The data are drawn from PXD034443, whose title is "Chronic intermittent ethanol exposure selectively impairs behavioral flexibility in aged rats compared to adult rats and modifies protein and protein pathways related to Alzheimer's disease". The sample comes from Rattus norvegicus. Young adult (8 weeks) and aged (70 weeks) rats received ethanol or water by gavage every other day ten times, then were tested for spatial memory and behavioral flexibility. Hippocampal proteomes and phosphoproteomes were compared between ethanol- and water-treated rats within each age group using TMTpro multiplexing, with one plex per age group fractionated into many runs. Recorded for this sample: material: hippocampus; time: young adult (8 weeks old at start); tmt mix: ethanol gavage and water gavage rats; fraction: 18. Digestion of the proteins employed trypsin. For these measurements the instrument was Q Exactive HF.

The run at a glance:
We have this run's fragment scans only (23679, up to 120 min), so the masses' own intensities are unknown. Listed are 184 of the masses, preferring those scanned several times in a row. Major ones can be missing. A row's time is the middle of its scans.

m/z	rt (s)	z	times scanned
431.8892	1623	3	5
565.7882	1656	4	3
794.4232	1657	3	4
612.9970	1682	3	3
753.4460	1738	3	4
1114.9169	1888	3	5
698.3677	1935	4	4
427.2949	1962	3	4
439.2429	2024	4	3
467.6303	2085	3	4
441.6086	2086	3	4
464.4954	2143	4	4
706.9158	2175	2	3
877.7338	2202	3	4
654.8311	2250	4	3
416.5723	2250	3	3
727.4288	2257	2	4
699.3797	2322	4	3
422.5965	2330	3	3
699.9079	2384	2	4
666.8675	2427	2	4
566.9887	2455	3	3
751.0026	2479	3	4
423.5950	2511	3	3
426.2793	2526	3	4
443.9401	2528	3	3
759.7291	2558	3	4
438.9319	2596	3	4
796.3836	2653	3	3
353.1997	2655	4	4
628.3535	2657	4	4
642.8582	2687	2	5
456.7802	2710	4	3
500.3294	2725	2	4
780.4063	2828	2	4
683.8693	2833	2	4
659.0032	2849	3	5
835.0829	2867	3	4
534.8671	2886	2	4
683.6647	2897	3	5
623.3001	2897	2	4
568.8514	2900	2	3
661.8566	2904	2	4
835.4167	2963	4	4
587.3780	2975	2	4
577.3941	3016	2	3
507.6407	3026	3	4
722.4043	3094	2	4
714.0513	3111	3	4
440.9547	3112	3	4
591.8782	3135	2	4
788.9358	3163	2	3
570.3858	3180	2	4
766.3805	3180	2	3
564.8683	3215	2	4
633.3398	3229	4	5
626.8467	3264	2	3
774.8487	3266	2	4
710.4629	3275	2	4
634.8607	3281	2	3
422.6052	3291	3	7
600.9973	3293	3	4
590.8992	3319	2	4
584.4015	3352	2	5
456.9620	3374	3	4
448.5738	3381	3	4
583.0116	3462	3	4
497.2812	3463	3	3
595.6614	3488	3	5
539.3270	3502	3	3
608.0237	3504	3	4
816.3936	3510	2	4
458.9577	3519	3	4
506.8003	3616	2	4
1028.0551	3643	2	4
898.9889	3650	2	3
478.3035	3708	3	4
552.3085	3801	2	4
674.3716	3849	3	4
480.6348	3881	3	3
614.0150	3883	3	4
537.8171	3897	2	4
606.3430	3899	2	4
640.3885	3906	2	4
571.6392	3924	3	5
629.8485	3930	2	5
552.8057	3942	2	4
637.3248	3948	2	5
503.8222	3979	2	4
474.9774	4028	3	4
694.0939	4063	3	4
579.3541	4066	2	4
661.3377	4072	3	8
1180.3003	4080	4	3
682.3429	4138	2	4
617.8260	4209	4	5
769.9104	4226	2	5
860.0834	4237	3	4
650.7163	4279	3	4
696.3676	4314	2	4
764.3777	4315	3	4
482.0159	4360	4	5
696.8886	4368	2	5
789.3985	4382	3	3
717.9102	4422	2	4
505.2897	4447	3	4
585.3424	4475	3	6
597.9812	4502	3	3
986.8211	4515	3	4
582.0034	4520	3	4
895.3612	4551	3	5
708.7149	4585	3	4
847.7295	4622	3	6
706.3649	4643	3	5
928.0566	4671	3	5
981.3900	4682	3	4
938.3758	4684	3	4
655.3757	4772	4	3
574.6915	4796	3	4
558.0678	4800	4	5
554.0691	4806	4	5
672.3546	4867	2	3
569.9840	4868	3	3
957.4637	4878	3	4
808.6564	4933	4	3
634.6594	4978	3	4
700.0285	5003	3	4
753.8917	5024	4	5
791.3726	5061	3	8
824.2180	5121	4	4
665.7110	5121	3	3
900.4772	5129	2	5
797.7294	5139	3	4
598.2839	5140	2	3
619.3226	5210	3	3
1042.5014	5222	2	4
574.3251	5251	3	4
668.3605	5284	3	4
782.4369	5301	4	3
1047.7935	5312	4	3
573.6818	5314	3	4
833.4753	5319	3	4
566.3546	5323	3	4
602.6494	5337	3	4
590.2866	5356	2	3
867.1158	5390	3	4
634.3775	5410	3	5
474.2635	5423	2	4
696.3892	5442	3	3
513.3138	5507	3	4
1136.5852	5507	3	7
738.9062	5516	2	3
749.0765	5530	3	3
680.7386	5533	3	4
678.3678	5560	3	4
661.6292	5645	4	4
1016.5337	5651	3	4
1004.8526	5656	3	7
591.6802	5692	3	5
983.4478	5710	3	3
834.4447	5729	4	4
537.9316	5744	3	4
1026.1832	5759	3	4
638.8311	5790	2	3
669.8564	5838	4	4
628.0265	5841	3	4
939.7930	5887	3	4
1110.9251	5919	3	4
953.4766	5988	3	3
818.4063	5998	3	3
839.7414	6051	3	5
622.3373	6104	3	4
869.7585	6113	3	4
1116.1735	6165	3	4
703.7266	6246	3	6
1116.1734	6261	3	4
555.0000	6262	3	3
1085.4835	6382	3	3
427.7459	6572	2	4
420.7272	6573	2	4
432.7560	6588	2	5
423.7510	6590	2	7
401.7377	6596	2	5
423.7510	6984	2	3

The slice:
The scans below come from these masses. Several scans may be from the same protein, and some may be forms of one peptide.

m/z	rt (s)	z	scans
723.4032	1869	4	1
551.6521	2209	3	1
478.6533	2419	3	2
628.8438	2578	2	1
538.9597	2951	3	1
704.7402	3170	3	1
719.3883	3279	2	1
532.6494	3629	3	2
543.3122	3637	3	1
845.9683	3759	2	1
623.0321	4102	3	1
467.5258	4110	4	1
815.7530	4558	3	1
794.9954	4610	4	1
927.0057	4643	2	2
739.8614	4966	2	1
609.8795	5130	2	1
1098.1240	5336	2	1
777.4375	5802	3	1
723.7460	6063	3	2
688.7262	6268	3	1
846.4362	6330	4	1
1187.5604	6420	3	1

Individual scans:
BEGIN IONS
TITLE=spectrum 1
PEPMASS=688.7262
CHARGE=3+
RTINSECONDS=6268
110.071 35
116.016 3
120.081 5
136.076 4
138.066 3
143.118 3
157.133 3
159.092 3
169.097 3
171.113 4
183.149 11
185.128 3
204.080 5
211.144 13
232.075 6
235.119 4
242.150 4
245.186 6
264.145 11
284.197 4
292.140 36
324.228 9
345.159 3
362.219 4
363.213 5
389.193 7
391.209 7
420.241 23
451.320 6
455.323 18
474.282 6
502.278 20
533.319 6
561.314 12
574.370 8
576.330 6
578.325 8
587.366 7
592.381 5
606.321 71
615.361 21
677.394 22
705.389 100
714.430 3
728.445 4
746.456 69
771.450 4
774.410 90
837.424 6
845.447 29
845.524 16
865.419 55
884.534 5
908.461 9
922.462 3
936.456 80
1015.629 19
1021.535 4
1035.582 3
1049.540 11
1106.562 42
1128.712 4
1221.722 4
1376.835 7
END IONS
Marked peaks: imm H = 110.071, internal LG-CO = 143.118, internal AL-CO = 157.133, imm W = 159.092, internal LG = 171.113, internal PI-CO = 183.149, internal AL = 185.128, internal C(cam)A-CO = 204.080, internal PI = 211.144, internal C(cam)A = 232.075, internal HP = 235.119, internal ALG = 242.150, y2 = 245.186, internal LGL = 284.197, internal PGH = 292.140, internal PIL = 324.228, internal C(cam)AL = 345.159, internal PGHP = 389.193, internal VPGH = 391.209, b1 = 420.241, y4 = 455.323, internal PGHPI = 502.278, a2 = 578.325, y5 = 592.381, b2 = 606.321, internal PGHPIL = 615.361, a3 = 677.394, b3 = 705.389, y7 = 746.456, a4 = 837.424, y8 = 845.524, b4 = 865.419, a5 = 908.461, b5 = 936.456, y10 = 1015.629, b6 = 1049.540, b7 = 1106.562, y11 = 1128.712
Putative peptide: (tmtpro)-DWVC(cam)ALGLVPGHPILL, firm
From: Kinesin-like protein KIF21A (Kif21a, D3ZCG2)

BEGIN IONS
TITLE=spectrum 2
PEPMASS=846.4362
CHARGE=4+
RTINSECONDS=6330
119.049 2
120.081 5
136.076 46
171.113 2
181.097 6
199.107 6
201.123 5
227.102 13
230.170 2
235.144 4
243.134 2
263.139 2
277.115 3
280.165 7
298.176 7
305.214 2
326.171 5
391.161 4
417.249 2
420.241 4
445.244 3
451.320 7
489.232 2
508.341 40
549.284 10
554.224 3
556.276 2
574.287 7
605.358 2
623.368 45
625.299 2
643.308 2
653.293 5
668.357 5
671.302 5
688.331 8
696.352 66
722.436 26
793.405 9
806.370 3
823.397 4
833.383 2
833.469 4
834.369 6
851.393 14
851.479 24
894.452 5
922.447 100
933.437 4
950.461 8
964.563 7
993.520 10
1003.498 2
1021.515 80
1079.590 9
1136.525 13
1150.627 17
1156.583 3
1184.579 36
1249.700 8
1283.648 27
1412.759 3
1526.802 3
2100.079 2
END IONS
Marked peaks: imm F = 120.081, imm Y = 136.076, internal VA = 171.113, internal PT-H2O = 181.097, internal PT = 199.107, internal TV = 201.123, internal PE = 227.102, internal VY-CO = 235.144, internal IE = 243.134, internal VY = 263.139, internal VPT-H2O = 280.165, internal VPT = 298.176, intact tag = 305.214, internal PEV = 326.171, internal FEN = 391.161, b1 = 420.241, internal PTVF = 445.244, y1 = 451.320, internal PEVY = 489.232, y2 = 508.341, b2 = 549.284, internal FENY = 554.224, internal PTVFE = 574.287, y3-H2O = 605.358, y3 = 623.368, a3 = 668.357, internal PTVFEN = 688.331, b3 = 696.352, y4 = 722.436, b4 = 793.405, y5-H2O = 833.469, y5 = 851.479, a5 = 894.452, b5 = 922.447, y6 = 964.563, a6 = 993.520, b6-H2O = 1003.498, b6 = 1021.515, y7 = 1079.590, y8 = 1150.627, a7 = 1156.583, b7 = 1184.579, y9 = 1249.700, b8 = 1283.648, y10 = 1412.759, y11 = 1526.802, y16 = 2100.079
Putative peptide: (tmtpro)-DEFPEVYVPTVFENYVADIEVDGK(tmtpro), firm
From: Rho-related GTP-binding protein RhoB (Rhob, P62747)

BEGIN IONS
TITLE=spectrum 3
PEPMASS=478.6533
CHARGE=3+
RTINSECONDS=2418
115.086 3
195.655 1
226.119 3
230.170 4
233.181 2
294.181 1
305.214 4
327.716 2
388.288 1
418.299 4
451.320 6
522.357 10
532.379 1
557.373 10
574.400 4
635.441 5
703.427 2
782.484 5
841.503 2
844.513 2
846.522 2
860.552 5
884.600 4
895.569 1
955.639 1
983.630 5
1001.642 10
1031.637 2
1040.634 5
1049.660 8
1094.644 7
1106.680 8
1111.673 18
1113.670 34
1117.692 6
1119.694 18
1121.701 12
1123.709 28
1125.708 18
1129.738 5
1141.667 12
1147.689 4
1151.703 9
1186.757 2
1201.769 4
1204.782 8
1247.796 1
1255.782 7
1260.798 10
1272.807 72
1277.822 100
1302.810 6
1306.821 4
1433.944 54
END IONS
Marked peaks: intact tag = 305.214, b3-NH3^2+ = 327.716, b1 = 418.299, y1 = 451.320, y2 = 522.357, b2-NH3 = 557.373, b2 = 574.400, y3 = 635.441, b4-NH3 = 782.484, y5 = 860.552, b5-NH3 = 895.569, a6 = 955.639, b6 = 983.630, precursor = 1433.944
Putative peptide: (tmtpro)-IRPQLAK(tmtpro), good
From: Kinesin-like protein KIF21A (Kif21a, D3ZCG2)

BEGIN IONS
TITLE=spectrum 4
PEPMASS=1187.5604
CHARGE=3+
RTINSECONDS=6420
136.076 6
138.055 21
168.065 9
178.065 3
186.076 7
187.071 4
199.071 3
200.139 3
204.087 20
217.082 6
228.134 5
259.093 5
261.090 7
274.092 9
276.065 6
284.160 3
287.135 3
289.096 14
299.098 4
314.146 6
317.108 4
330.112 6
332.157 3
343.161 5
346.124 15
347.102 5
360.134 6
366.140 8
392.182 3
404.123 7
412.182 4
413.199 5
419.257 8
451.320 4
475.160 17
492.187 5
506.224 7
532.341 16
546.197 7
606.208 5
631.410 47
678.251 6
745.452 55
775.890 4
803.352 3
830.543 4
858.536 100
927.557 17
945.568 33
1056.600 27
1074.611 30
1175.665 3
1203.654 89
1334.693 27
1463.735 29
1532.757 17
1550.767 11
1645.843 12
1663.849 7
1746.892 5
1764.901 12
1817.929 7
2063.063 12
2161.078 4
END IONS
Marked peaks: imm Y = 136.076, y2-NH3 = 187.071, internal SE-H2O = 199.071, internal NI-CO = 200.139, internal SE = 217.082, internal NI = 228.134, internal EE = 259.093, internal EM = 261.090, internal DC(cam) = 276.065, internal TAN = 287.135, internal C(cam)Q = 289.096, internal NDS-H2O = 299.098, y3-H2O = 314.146, internal NDS = 317.108, y3 = 332.157, internal NID = 343.161, internal SEE = 346.124, internal ADC(cam) = 347.102, internal C(cam)QA = 360.134, internal IDY = 392.182, internal DC(cam)Q = 404.123, b1 = 419.257, y4-NH3 = 475.160, y4 = 492.187, internal NIDY = 506.224, b2 = 532.341, b3 = 631.410, y6 = 678.251, b4 = 745.452, a5 = 830.543, b5 = 858.536, b6-H2O = 927.557, b6 = 945.568, b7-H2O = 1056.600, b7 = 1074.611, a8 = 1175.665, b8 = 1203.654, b9 = 1334.693, b10 = 1463.735, b11-H2O = 1532.757, b11 = 1550.767, b12-H2O = 1645.843, b12 = 1663.849, b13-H2O = 1746.892, b13 = 1764.901, b14-H2O = 1817.929, b16 = 2063.063, b17-NH3 = 2161.078
Putative peptide: (tmtpro)-NLVNISEEMESLTANIDYINDSIADC(cam)QAN, firm
From: Kinesin-like protein KIF21A (Kif21a, D3ZCG2)

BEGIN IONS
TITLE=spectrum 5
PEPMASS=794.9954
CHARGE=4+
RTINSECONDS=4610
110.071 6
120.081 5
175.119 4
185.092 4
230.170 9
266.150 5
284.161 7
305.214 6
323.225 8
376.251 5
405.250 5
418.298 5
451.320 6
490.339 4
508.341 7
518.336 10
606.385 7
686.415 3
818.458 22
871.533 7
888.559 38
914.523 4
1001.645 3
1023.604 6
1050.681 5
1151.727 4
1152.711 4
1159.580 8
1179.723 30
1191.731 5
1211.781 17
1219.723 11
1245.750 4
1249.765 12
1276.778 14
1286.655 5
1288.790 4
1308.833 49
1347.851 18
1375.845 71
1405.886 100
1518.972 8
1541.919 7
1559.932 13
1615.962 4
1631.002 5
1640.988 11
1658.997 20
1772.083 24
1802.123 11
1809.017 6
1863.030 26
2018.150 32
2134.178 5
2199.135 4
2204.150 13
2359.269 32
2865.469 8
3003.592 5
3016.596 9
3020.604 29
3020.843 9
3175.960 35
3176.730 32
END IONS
Marked peaks: y1 = 175.119, internal PS = 185.092, internal VPS-H2O = 266.150, internal VPS = 284.161, intact tag = 305.214, b1 = 376.251, internal LPPP = 405.250, internal PPPLI = 518.336, y5-NH3 = 871.533, y5 = 888.559, y6 = 1001.645, b14-NH3^2+ = 1023.604, b4 = 1050.681, a5 = 1151.727, b5 = 1179.723, y8 = 1211.781, b6 = 1276.778, y9 = 1308.833, a7 = 1347.851, b7 = 1375.845, y10 = 1405.886, y11 = 1518.972, b9-H2O = 1541.919, b9 = 1559.932, a10 = 1631.002, b10-H2O = 1640.988, b10 = 1658.997, b11 = 1772.083, y14 = 1802.123
Putative peptide: (tmtpro)-ALEK(tmtpro)EPVPSVLPPPLIPPSK(tmtpro)R, firm
From: Epidermal growth factor receptor substrate 15-like 1 (Eps15l1, A0A8I6A726)

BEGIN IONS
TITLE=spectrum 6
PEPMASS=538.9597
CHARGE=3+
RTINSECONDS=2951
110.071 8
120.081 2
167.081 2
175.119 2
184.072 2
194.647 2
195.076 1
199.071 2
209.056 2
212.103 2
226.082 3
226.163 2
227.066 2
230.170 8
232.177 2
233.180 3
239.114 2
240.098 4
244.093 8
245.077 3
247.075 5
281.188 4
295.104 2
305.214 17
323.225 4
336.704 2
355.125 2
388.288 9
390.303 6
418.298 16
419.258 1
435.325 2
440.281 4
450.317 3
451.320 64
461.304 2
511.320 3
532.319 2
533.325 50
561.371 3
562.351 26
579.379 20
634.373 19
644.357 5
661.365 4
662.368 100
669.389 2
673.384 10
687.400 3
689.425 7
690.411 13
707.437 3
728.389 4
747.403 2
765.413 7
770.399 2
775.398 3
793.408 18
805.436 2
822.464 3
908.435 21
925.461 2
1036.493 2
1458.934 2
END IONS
Marked peaks: y1^2+ = 226.163, internal DE-H2O = 227.066, internal DQ = 244.093, internal DE = 245.077, internal MD = 247.075, intact tag = 305.214, a1 = 390.303, b1 = 418.298, y1 = 451.320, b2 = 533.325, y2-H2O = 561.371, y2-NH3 = 562.351, y2 = 579.379, a3 = 634.373, b3-H2O = 644.357, b3 = 662.368, y3-H2O = 689.425, y3-NH3 = 690.411, y3 = 707.437, a4 = 765.413, b4-H2O = 775.398, b4 = 793.408, y4-NH3 = 805.436, y4 = 822.464, b5 = 908.435, b6 = 1036.493
Putative peptide: (tmtpro)-LDEMDQQK(tmtpro), firm
From: Epidermal growth factor receptor substrate 15-like 1 (Eps15l1, A0A8I6A726)

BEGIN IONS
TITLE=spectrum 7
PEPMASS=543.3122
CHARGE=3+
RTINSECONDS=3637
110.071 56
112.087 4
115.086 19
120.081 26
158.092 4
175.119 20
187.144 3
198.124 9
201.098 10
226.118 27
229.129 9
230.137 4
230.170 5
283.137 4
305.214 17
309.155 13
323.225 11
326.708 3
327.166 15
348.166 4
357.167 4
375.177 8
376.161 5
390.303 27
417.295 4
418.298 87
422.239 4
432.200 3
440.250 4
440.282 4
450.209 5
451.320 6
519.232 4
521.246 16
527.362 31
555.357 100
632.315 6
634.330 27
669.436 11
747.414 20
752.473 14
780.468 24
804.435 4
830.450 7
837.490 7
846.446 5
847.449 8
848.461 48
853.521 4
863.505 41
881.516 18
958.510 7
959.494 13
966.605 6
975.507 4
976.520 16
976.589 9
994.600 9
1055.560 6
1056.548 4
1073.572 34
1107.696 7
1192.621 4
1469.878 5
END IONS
Marked peaks: imm H = 110.071, imm R-NH3 = 112.087, y1-NH3 = 158.092, y1 = 175.119, internal PQ-CO = 198.124, internal PQ = 226.118, intact tag = 305.214, y5-NH3^2+ = 309.155, b3^2+ = 326.708, internal PQT = 327.166, y2-H2O = 375.177, y2-NH3 = 376.161, a1 = 390.303, b1 = 418.298, y3-H2O = 432.200, internal PQTI = 440.250, y3 = 450.209, y4 = 521.246, a2 = 527.362, b2 = 555.357, y5 = 634.330, y6 = 747.414, a4 = 752.473, b4 = 780.468, y7-H2O = 830.450, y7 = 848.461, a5 = 853.521, b5-H2O = 863.505, b5 = 881.516, y8-H2O = 958.510, y8-NH3 = 959.494, a6 = 966.605, y8 = 976.520, b6-H2O = 976.589, b6 = 994.600, y9-H2O = 1055.560, y9-NH3 = 1056.548, y9 = 1073.572, y10-H2O = 1192.621
Putative peptide: (tmtpro)-IHPQTIIAGW(diox)R, good
From: T-complex protein 1 subunit beta (Cct2, Q5XIM9)

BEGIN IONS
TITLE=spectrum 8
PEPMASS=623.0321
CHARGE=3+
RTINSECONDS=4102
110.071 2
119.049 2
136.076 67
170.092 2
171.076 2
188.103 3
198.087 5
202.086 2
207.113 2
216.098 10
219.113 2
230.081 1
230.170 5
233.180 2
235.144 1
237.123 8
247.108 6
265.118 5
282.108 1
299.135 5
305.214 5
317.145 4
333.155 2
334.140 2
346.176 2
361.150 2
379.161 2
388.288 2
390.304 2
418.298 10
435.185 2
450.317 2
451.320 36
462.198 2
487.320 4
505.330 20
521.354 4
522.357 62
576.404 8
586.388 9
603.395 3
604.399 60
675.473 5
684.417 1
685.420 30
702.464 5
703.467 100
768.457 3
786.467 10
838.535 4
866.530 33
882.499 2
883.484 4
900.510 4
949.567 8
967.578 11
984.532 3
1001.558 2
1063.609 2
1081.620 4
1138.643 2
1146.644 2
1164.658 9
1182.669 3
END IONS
Marked peaks: imm Y = 136.076, internal TN-CO = 188.103, internal TN-H2O = 198.087, internal TN = 216.098, internal YT-CO = 237.123, internal YT-H2O = 247.108, internal YT = 265.118, internal TNT-H2O = 299.135, intact tag = 305.214, internal TNT = 317.145, internal YTN-H2O = 361.150, internal YTN = 379.161, a1 = 390.304, b1 = 418.298, y1 = 451.320, b2-H2O = 487.320, b2 = 505.330, y2 = 522.357, a3 = 576.404, b3-H2O = 586.388, b3 = 604.399, a4 = 675.473, y3 = 685.420, b4 = 703.467, y4-H2O = 768.457, y4 = 786.467, a5 = 838.535, b5 = 866.530, y5-H2O = 882.499, y5-NH3 = 883.484, y5 = 900.510, b6-H2O = 949.567, b6 = 967.578, y6-NH3 = 984.532, y6 = 1001.558, b7-H2O = 1063.609, b7 = 1081.620, b8-H2O = 1164.658, b8 = 1182.669
Putative peptide: (tmtpro)-LSVVYTNTYAK(tmtpro), firm
From: ADAM metallopeptidase domain 22 (Adam22, A0A8I5Y6E8)

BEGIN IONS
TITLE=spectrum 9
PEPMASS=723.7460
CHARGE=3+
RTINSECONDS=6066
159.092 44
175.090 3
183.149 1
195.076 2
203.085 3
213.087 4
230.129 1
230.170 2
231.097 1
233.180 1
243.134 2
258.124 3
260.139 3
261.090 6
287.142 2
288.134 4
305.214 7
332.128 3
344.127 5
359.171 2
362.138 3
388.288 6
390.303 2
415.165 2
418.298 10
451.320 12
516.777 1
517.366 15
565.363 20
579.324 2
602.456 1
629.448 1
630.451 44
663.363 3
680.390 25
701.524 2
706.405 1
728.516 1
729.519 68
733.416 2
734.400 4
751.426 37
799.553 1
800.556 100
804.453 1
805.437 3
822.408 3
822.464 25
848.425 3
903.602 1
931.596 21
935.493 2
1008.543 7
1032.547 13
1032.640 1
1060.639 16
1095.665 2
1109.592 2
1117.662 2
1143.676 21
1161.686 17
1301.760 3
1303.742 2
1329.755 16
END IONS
Marked peaks: imm W = 159.092, internal AM-CO = 175.090, internal AM = 203.085, internal ET-H2O = 213.087, internal WA-CO = 230.129, internal ET = 231.097, internal WA = 258.124, internal TW-CO = 260.139, internal ME = 261.090, internal TW = 288.134, intact tag = 305.214, internal AME = 332.128, internal MET-H2O = 344.127, internal TWA = 359.171, internal MET = 362.138, a1 = 390.303, b1 = 418.298, y1 = 451.320, b2 = 517.366, y2 = 565.363, a3 = 602.456, b3 = 630.451, y3-NH3 = 663.363, y3 = 680.390, a4 = 701.524, b4 = 729.519, y4-H2O = 733.416, y4-NH3 = 734.400, y4 = 751.426, b5 = 800.556, y5-H2O = 804.453, y5-NH3 = 805.437, y5 = 822.464, a6 = 903.602, b6 = 931.596, y6 = 1008.543, a7 = 1032.640, b7 = 1060.639, y7 = 1109.592, b8-H2O = 1143.676, b8 = 1161.686, b9-H2O = 1329.755
Putative peptide: (tmtpro)-IVLVAMETWAADNK(tmtpro), firm
From: ADAM metallopeptidase domain 22 (Adam22, A0A8I5Y6E8)

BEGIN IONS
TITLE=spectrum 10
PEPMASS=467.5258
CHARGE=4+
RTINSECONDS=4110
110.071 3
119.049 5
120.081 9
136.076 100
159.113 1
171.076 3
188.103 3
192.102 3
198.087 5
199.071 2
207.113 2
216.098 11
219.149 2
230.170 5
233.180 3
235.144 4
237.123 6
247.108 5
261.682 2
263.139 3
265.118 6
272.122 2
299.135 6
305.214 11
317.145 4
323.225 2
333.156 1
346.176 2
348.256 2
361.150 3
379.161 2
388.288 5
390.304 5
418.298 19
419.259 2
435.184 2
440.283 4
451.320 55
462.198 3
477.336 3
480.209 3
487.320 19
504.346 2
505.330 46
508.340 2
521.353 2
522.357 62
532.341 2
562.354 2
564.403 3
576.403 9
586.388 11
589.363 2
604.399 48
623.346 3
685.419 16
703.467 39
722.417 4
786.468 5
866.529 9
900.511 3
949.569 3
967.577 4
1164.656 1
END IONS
Same neutral mass as scan 8, in a different charge state and at about the same time. Recurring here: scan 8's b4, b5, b6, y1, y2, y3, y4 and y5.
Marked peaks: imm Y = 136.076, internal TN-CO = 188.103, internal TN-H2O = 198.087, internal TN = 216.098, internal VY-CO = 235.144, internal YT-CO = 237.123, internal YT-H2O = 247.108, y2^2+ = 261.682, internal VY = 263.139, internal YT = 265.118, internal TNT-H2O = 299.135, intact tag = 305.214, internal TNT = 317.145, internal YTN-H2O = 361.150, internal YTN = 379.161, a1 = 390.304, b1 = 418.298, y1 = 451.320, a2 = 477.336, internal YTNT = 480.209, b2-H2O = 487.320, y2-H2O = 504.346, b2 = 505.330, y2 = 522.357, a3 = 576.403, b3-H2O = 586.388, b3 = 604.399, y8-H2O^2+ = 623.346, y3 = 685.419, b4 = 703.467, y4 = 786.468, b5 = 866.529, y5 = 900.511, b6-H2O = 949.569, b6 = 967.577, b8-H2O = 1164.656
Putative peptide: (tmtpro)-LSVVYTNTYAK(tmtpro), firm
From: ADAM metallopeptidase domain 22 (Adam22, A0A8I5Y6E8)

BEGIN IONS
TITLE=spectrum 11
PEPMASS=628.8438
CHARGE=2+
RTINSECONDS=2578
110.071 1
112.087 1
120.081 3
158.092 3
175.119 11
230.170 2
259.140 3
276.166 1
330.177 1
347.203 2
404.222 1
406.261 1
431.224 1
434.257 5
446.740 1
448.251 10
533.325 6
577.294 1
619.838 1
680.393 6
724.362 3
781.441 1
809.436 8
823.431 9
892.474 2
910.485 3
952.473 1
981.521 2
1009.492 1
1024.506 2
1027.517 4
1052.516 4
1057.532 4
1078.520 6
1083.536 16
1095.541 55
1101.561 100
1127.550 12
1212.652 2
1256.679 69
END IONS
Marked peaks: imm R-NH3 = 112.087, imm F = 120.081, y1-NH3 = 158.092, y1 = 175.119, y2-NH3 = 259.140, y2 = 276.166, y3-NH3 = 330.177, y3 = 347.203, a1 = 406.261, y4-NH3 = 431.224, b1 = 434.257, y4 = 448.251, b2 = 533.325, y5 = 577.294, precursor-H2O^2+ = 619.838, b3 = 680.393, y6 = 724.362, a4 = 781.441, b4 = 809.436, y7 = 823.431, b5-H2O = 892.474, b5 = 910.485, b6 = 981.521, precursor = 1256.679
Putative peptide: (tmtpro)-EVFETATR, firm
From: Rho-related GTP-binding protein RhoB (Rhob, P62747)

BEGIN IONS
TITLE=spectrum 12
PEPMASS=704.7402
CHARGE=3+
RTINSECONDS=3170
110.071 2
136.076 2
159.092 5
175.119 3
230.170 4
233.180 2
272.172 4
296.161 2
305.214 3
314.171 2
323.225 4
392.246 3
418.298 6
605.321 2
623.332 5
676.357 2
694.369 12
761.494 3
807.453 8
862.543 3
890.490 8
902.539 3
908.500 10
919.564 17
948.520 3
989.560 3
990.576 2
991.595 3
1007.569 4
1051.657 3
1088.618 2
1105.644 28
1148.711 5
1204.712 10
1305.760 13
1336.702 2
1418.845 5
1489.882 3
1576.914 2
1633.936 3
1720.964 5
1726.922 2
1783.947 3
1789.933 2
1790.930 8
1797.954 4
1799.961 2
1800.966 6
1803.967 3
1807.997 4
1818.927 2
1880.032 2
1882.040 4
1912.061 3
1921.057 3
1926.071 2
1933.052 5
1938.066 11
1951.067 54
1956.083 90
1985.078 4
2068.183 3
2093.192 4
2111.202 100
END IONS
Marked peaks: imm W = 159.092, y1 = 175.119, y2 = 272.172, intact tag = 305.214, b1 = 392.246, b4-H2O = 605.321, b4 = 623.332, b5-H2O = 676.357, b5 = 694.369, y4 = 761.494, b6 = 807.453, y5 = 862.543, b7-H2O = 890.490, y6-NH3 = 902.539, b7 = 908.500, y6 = 919.564, b8-H2O = 989.560, b8 = 1007.569, y7-NH3 = 1088.618, y7 = 1105.644, y8 = 1204.712, y9 = 1305.760, y10 = 1418.845, y11 = 1489.882, y12 = 1576.914, y13 = 1633.936, y14 = 1720.964, b14-NH3 = 1921.057
Putative peptide: (tmtpro)-SSGSALTVWGTGK(tmtpro)PR, firm
From: GDP-L-fucose synthase (Gfus, A6HS39)

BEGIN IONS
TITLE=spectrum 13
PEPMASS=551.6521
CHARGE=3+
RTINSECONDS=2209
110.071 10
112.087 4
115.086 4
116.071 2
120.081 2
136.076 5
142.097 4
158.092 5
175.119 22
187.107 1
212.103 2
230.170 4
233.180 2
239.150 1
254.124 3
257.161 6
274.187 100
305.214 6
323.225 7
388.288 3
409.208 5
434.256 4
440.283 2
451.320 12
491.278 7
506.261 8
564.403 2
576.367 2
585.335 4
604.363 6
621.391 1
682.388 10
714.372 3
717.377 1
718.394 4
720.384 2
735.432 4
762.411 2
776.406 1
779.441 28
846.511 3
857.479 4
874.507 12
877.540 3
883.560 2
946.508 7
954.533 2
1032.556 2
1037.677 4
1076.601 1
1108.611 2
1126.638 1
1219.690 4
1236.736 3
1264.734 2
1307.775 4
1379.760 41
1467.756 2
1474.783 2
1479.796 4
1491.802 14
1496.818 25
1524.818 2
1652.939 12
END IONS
Marked peaks: imm R-NH3 = 112.087, y1-NH3 = 158.092, y1 = 175.119, y2-NH3 = 257.161, y2 = 274.187, intact tag = 305.214, internal PPVD = 409.208, b1 = 434.256, b2 = 491.278, internal PPPVD = 506.261, a3 = 576.367, y5 = 585.335, b3 = 604.363, y6 = 682.388, y7-NH3 = 762.411, y7 = 779.441, a5 = 846.511, b5-NH3 = 857.479, b5 = 874.507, b6-NH3 = 954.533, y9-NH3 = 1032.556, y11 = 1219.690, a9 = 1236.736, b9 = 1264.734, b10 = 1379.760, precursor = 1652.939
Putative peptide: (tmtpro)-EGINRPPPVDVR, firm
From: SR-related and CTD-associated factor 8 (Scaf8, Q63623)

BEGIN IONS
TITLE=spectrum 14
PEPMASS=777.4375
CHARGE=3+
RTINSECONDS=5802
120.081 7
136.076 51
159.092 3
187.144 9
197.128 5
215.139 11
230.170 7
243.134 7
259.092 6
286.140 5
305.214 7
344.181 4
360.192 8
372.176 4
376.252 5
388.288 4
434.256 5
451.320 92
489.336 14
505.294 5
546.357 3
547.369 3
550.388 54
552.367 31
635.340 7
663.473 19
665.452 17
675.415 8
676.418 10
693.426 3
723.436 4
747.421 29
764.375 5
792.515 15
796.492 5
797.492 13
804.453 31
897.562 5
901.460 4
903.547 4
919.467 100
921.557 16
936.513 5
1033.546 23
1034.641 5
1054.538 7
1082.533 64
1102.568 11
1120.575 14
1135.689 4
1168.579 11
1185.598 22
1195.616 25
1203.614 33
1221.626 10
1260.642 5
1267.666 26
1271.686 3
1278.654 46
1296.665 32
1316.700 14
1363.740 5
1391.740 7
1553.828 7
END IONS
Marked peaks: imm Y = 136.076, internal LT-CO = 187.144, internal LT-H2O = 197.128, internal LT = 215.139, internal EI = 243.134, internal EE = 259.092, internal IGD = 286.140, intact tag = 305.214, internal TIE = 344.181, internal IEE = 372.176, b1 = 434.256, y1 = 451.320, b2 = 505.294, y2 = 550.388, y3 = 663.473, b4 = 747.421, y4 = 792.515, b6-H2O = 901.460, y5-H2O = 903.547, b6 = 919.467, y5 = 921.557, y6 = 1034.641, a7 = 1054.538, b7 = 1082.533, y7 = 1135.689, b8 = 1195.616, b9-H2O = 1278.654, b9 = 1296.665, b10-H2O = 1391.740
Putative peptide: (tmtpro)-EAEIGDYLTIEELVK(tmtpro), firm
From: Plasma alpha-L-fucosidase (Fuca2, Q6AYS4)
Probable second peptide in the scan: (tmtpro)-ALWENNSTIVVMLTK(tmtpro) (3+), giving b2 = 489.336, y2 = 552.367, y3 = 665.452, b3 = 675.415, y4 = 796.492, b4 = 804.453

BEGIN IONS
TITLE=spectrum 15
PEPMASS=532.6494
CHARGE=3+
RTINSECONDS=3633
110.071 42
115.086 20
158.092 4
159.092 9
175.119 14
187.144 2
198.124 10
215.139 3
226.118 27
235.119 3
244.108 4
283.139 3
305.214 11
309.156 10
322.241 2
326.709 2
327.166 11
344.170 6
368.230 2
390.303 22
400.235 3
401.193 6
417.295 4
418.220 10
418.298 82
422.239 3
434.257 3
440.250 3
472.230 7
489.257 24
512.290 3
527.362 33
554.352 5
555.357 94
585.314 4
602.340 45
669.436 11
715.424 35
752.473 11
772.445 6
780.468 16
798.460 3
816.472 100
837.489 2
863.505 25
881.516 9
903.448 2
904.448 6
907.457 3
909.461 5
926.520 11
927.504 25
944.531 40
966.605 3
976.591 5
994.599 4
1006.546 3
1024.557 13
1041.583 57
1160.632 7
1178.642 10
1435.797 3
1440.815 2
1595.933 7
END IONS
Compared with scan 7, the neutral mass is about 31.99 Da lighter. Recurring here: scan 7's b1, b2, b3^2+, b4, b5, b6 and y1. Moved by the same mass: that scan's y3 to 418.220, y4 to 489.257, y5 to 602.340, y6 to 715.424, y7 to 816.472.
Marked peaks: imm H = 110.071, y1-NH3 = 158.092, imm W = 159.092, y1 = 175.119, internal TI-CO = 187.144, internal PQ-CO = 198.124, internal TI = 215.139, internal PQ = 226.118, internal HP = 235.119, internal GW = 244.108, intact tag = 305.214, internal PQT-H2O = 309.156, b3^2+ = 326.709, internal PQT = 327.166, y2-NH3 = 344.170, a1 = 390.303, y3-NH3 = 401.193, y3 = 418.220, b1 = 418.298, internal PQTI = 440.250, y4-NH3 = 472.230, y4 = 489.257, y9-H2O^2+ = 512.290, a2 = 527.362, b2 = 555.357, y5-NH3 = 585.314, y5 = 602.340, y6 = 715.424, a4 = 752.473, b4 = 780.468, y7-H2O = 798.460, y7 = 816.472, b5-H2O = 863.505, b5 = 881.516, y8-H2O = 926.520, y8-NH3 = 927.504, y8 = 944.531, a6 = 966.605, b6-H2O = 976.591, b6 = 994.599, y9-NH3 = 1024.557, y9 = 1041.583, y10-H2O = 1160.632, y10 = 1178.642, precursor = 1595.933
Putative peptide: (tmtpro)-IHPQTIIAGWR, firm
From: T-complex protein 1 subunit beta (Cct2, Q5XIM9)

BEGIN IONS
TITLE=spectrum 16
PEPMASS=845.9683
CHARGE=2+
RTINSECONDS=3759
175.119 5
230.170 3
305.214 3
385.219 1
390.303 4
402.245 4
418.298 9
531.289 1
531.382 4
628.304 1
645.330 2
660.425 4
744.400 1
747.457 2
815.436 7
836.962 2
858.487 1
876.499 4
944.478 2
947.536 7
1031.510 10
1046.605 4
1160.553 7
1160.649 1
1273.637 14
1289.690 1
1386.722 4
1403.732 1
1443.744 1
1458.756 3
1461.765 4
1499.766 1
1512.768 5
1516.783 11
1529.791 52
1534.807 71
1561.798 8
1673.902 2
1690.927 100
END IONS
Marked peaks: y1 = 175.119, intact tag = 305.214, y3-NH3 = 385.219, a1 = 390.303, y3 = 402.245, b1 = 418.298, y4 = 531.289, b2 = 531.382, y5-NH3 = 628.304, y5 = 645.330, b3 = 660.425, y6 = 744.400, b4 = 747.457, y7 = 815.436, precursor-H2O^2+ = 836.962, b5-H2O = 858.487, b5 = 876.499, y8 = 944.478, b6 = 947.536, y9 = 1031.510, b7 = 1046.605, y10 = 1160.553, b8 = 1160.649, y11 = 1273.637, b9 = 1289.690, b10 = 1403.732, precursor = 1690.927
Putative peptide: (tmtpro)-LLESEAVNENLR, firm
From: Kinesin-like protein KIF21A (Kif21a, D3ZCG2)

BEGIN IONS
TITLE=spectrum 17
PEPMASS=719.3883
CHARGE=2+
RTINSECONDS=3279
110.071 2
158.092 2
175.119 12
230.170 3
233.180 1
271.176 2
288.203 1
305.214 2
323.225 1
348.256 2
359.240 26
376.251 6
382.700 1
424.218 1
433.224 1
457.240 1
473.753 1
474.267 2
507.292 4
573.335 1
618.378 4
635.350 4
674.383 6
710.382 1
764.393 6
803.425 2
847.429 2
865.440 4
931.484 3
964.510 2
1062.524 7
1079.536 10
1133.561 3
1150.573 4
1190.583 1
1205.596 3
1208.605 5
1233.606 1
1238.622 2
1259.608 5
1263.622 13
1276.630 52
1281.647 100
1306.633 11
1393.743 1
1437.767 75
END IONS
Marked peaks: y1-NH3 = 158.092, y1 = 175.119, y2-NH3 = 271.176, y2 = 288.203, intact tag = 305.214, a1 = 348.256, y3 = 359.240, b1 = 376.251, y4-NH3 = 457.240, y4 = 474.267, b2 = 507.292, y5 = 573.335, b3 = 635.350, y6 = 674.383, precursor-H2O^2+ = 710.382, b4 = 764.393, y7 = 803.425, b5-H2O = 847.429, b5 = 865.440, y8 = 931.484, b6 = 964.510, y9 = 1062.524, b7 = 1079.536, b8 = 1150.573, precursor = 1437.767
Putative peptide: (tmtpro)-AMQETVDALR, firm
From: Kinesin-like protein KIF21A (Kif21a, D3ZCG2)

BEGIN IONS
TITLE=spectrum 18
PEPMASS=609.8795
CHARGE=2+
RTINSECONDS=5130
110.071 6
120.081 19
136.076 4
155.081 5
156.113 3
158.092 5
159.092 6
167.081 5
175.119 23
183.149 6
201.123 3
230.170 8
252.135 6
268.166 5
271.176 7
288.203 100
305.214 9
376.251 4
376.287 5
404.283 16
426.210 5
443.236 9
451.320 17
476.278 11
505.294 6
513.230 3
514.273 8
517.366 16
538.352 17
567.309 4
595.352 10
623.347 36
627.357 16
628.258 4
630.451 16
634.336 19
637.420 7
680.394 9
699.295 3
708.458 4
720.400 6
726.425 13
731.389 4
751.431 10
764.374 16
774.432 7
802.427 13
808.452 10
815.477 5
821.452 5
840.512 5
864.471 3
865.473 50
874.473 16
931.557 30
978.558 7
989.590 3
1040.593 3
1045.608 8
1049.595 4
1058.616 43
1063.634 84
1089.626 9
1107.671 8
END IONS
Marked peaks: y1-NH3 = 158.092, imm W = 159.092, y1 = 175.119, y2-NH3 = 271.176, y2 = 288.203, intact tag = 305.214, a1 = 376.287, b1 = 404.283, b2 = 517.366, b3 = 630.451, y6 = 815.477, b5 = 931.557
Putative peptide: (tmtpro)-VLIWDIR, good
From: DDB1- and CUL4-associated factor 5 (Dcaf5, A6HCI8)
Probable second peptide in the scan: (tmtpro)-DFLAGGIAAAVSK(tmtpro) (3+), giving y1 = 451.320, y2 = 538.352, b2 = 567.309, y3 = 637.420, b3 = 680.394, y4 = 708.458, b4 = 751.431, b5 = 808.452, b6 = 865.473, b7 = 978.558, b8 = 1049.595

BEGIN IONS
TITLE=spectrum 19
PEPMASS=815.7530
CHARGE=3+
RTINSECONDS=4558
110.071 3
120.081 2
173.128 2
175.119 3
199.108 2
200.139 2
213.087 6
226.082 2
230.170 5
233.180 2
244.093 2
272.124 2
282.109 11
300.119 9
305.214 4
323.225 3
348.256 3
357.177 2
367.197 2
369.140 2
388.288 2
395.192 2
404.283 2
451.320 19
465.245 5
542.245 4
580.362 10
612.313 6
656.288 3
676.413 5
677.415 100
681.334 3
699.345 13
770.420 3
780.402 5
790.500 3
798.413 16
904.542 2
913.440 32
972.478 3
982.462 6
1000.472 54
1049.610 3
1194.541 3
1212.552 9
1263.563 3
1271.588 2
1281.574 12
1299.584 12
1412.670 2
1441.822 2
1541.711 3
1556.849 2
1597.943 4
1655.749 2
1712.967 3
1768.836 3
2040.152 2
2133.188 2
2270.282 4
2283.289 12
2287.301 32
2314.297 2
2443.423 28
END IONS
Marked peaks: imm F = 120.081, internal PD = 213.087, internal EN-H2O = 226.082, internal EN = 244.093, internal DSP-H2O = 282.109, internal DSP = 300.119, intact tag = 305.214, internal LEN = 357.177, y1 = 451.320, b1 = 465.245, internal PDSLE = 542.245, y2 = 580.362, b2 = 612.313, internal PDSLEN = 656.288, y3 = 677.415, b3-H2O = 681.334, b3 = 699.345, a4 = 770.420, b4-H2O = 780.402, y4 = 790.500, b4 = 798.413, y5 = 904.542, b5 = 913.440, a6 = 972.478, b6-H2O = 982.462, b6 = 1000.472, b8-H2O = 1194.541, b8 = 1212.552, a9 = 1271.588, b9-H2O = 1281.574, b9 = 1299.584, b10 = 1412.670, b11 = 1541.711, b12 = 1655.749, b13 = 1768.836
Putative peptide: (tmtpro)-C(cam)FSVDSPDSLENIPEK(tmtpro), firm
From: Rho-related GTP-binding protein RhoB (Rhob, P62747)

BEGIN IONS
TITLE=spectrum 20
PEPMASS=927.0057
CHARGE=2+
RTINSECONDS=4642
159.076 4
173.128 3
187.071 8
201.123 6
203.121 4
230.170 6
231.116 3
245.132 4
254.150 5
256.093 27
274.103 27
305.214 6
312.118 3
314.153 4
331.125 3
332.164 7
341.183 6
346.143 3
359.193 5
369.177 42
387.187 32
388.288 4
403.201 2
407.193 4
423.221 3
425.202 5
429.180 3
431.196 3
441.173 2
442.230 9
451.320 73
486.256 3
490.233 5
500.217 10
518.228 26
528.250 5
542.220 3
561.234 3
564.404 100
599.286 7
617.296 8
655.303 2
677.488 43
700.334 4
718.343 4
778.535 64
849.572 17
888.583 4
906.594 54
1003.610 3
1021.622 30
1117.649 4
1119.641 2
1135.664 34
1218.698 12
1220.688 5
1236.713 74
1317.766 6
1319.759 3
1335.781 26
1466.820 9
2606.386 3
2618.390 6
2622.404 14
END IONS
Marked peaks: a2 = 159.076, internal SL-CO = 173.128, b2 = 187.071, internal SL = 201.123, internal MV-CO = 203.121, internal MV = 231.116, internal LM = 245.132, b3-H2O = 256.093, b3 = 274.103, intact tag = 305.214, internal SLM-H2O = 314.153, internal TND = 331.125, internal SLM = 332.164, a4 = 359.193, b4-H2O = 369.177, b4 = 387.187, internal ASLM = 403.201, y1 = 451.320, a5 = 490.233, b5-H2O = 500.217, b5 = 518.228, y2 = 564.404, b6-H2O = 599.286, b6 = 617.296, y3 = 677.488, b7-H2O = 700.334, b7 = 718.343, y4 = 778.535, y5 = 849.572, y6-H2O = 888.583, y6 = 906.594, y7-H2O = 1003.610, y7 = 1021.622, y8-H2O = 1117.649, y8 = 1135.664, y9-H2O = 1218.698, y9 = 1236.713, y10-H2O = 1317.766, y10 = 1335.781, y11 = 1466.820
Putative peptide: DASLMVTNDGATILK(tmtpro), firm
From: T-complex protein 1 subunit beta (Cct2, Q5XIM9)

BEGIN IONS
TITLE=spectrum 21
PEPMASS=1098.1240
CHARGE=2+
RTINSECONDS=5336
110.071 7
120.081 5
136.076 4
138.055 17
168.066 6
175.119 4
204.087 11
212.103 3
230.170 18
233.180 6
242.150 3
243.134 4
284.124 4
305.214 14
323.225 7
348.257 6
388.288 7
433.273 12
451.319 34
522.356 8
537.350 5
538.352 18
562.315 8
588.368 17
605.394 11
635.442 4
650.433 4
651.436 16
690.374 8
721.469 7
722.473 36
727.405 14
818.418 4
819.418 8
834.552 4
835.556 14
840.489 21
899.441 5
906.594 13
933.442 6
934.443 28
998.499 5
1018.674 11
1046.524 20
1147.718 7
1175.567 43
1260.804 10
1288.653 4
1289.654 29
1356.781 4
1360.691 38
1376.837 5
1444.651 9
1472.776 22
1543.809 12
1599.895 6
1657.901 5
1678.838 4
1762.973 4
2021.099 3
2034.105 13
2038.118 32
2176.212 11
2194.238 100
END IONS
Marked peaks: intact tag = 305.214, b1 = 433.273, y1 = 451.319, y2 = 538.352, b2 = 562.315, y3 = 651.436, b3 = 690.374, y4 = 722.473, b4 = 819.418, y5 = 835.556, y6 = 906.594, b5 = 934.443, b8 = 1289.654, b9 = 1360.691, y10 = 1376.837, b12 = 1657.901, y13 = 1762.973
Putative peptide: (tmtpro)-QEQEDLELAIALSK(tmtpro), firm
From: Epidermal growth factor receptor substrate 15-like 1 (Eps15l1, A0A8I6A726)

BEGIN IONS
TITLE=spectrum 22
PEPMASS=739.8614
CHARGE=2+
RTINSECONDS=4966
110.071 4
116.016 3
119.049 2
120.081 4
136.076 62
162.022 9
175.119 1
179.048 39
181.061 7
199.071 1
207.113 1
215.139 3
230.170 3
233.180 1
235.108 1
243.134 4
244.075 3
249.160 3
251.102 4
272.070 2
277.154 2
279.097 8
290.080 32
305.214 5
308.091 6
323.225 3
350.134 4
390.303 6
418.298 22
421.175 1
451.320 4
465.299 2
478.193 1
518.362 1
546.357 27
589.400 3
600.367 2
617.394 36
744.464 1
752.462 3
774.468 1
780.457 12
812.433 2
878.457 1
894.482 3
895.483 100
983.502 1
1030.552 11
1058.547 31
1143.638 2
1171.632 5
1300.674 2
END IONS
Marked peaks: imm Y = 136.076, y1 = 179.048, internal AY-CO = 207.113, internal LE-CO = 215.139, internal AY = 235.108, internal LE = 243.134, internal YL-CO = 249.160, internal YD-CO = 251.102, internal YL = 277.154, internal YD = 279.097, y2-H2O = 290.080, intact tag = 305.214, y2 = 308.091, internal AYD = 350.134, a1 = 390.303, b1 = 418.298, y3 = 421.175, internal QAYD = 478.193, a2 = 518.362, b2 = 546.357, a3 = 589.400, b3-NH3 = 600.367, b3 = 617.394, a4 = 752.462, b4 = 780.457, b5-NH3 = 878.457, b5 = 895.483, a6 = 1030.552, b6 = 1058.547, a7 = 1143.638, b7 = 1171.632, b8 = 1300.674
Putative peptide: (tmtpro)-IQAYDYLEC(cam), firm
From: Rho-related GTP-binding protein RhoB (Rhob, P62747)

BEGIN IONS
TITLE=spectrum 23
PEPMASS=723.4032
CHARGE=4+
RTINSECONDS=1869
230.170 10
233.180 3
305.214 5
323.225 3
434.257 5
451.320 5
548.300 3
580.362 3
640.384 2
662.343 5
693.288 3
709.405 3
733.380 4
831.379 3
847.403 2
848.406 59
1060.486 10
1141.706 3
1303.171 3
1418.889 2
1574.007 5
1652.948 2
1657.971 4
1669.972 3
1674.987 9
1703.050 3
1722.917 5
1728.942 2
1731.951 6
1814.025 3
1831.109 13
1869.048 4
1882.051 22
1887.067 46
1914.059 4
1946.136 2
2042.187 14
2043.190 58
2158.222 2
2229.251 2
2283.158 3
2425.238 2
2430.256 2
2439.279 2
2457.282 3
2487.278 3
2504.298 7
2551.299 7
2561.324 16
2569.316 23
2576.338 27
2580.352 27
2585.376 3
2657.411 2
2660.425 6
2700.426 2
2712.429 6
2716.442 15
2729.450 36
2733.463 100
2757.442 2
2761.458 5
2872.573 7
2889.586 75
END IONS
Marked peaks: intact tag = 305.214, b1 = 434.257, y1 = 451.320, b2 = 548.300, y2 = 580.362, b3 = 662.343, y3 = 709.405, b4 = 733.380, b5-NH3 = 831.379, b5 = 848.406, b7 = 1060.486, y4 = 1141.706, y5 = 1574.007, y6 = 1703.050, y7 = 1831.109, y8 = 1946.136, y9 = 2043.190, y10 = 2158.222, y11 = 2229.251
Putative peptide: (tmtpro)-ENNADPDQEK(tmtpro)K(tmtpro)EEK(tmtpro), firm
From: Kinesin-like protein KIF21A (Kif21a, D3ZCG2)

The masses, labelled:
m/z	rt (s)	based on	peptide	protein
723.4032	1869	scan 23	(tmtpro)-ENNADPDQEK(tmtpro)K(tmtpro)EEK(tmtpro)	Kif21a
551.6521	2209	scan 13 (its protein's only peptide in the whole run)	(tmtpro)-EGINRPPPVDVR	Scaf8 (rests on one peptide)
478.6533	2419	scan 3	(tmtpro)-IRPQLAK(tmtpro)	Kif21a
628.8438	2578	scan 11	(tmtpro)-EVFETATR	Rhob
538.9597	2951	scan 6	(tmtpro)-LDEMDQQK(tmtpro)	Eps15l1
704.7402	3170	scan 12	(tmtpro)-SSGSALTVWGTGK(tmtpro)PR	Gfus
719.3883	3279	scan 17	(tmtpro)-AMQETVDALR	Kif21a
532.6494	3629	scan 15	(tmtpro)-IHPQTIIAGWR	Cct2
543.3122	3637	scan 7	(tmtpro)-IHPQTIIAGW(diox)R	Cct2
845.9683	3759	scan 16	(tmtpro)-LLESEAVNENLR	Kif21a
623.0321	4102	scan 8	(tmtpro)-LSVVYTNTYAK(tmtpro)	Adam22
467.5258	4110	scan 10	(tmtpro)-LSVVYTNTYAK(tmtpro)	Adam22
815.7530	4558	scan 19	(tmtpro)-C(cam)FSVDSPDSLENIPEK(tmtpro)	Rhob
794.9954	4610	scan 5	(tmtpro)-ALEK(tmtpro)EPVPSVLPPPLIPPSK(tmtpro)R	Eps15l1
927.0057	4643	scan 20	DASLMVTNDGATILK(tmtpro)	Cct2
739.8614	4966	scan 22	(tmtpro)-IQAYDYLEC(cam)	Rhob
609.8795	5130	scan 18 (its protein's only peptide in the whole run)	(tmtpro)-VLIWDIR	Dcaf5 (rests on one peptide)
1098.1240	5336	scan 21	(tmtpro)-QEQEDLELAIALSK(tmtpro)	Eps15l1
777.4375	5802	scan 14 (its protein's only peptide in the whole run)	(tmtpro)-EAEIGDYLTIEELVK(tmtpro)	Fuca2 (rests on one peptide)
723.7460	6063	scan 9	(tmtpro)-IVLVAMETWAADNK(tmtpro)	Adam22
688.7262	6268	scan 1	(tmtpro)-DWVC(cam)ALGLVPGHPILL	Kif21a
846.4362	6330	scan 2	(tmtpro)-DEFPEVYVPTVFENYVADIEVDGK(tmtpro)	Rhob
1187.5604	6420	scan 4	(tmtpro)-NLVNISEEMESLTANIDYINDSIADC(cam)QAN	Kif21a

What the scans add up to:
- Scans 1, 3, 4, 16, 17 and 23: 6 peptides of Kinesin-like protein KIF21A (Kif21a, D3ZCG2). These scans cover residues 16-22, 441-450, 493-504, 576-589, 983-1011 and 1583-1598 of its 1672 residues.
- Scans 2, 11, 19 and 22: 4 peptides of Rho-related GTP-binding protein RhoB (Rhob, P62747). These scans cover residues 28-51, 83-98, 151-159 and 169-176 of its 196 residues.
- Scans 5, 6 and 21: 3 peptides of Epidermal growth factor receptor substrate 15-like 1 (Eps15l1, A0A8I6A726). These scans cover residues 194-214, 449-456 and 907-920 of its 925 residues.
- Scans 7, 15 and 20: 2 peptides of T-complex protein 1 subunit beta (Cct2, Q5XIM9). These scans cover residues 58-72 and 121-131 of its 535 residues.
- Scans 8, 9 and 10: 2 peptides of ADAM metallopeptidase domain 22 (Adam22, A0A8I5Y6E8). These scans cover residues 254-264 and 282-295 of its 967 residues.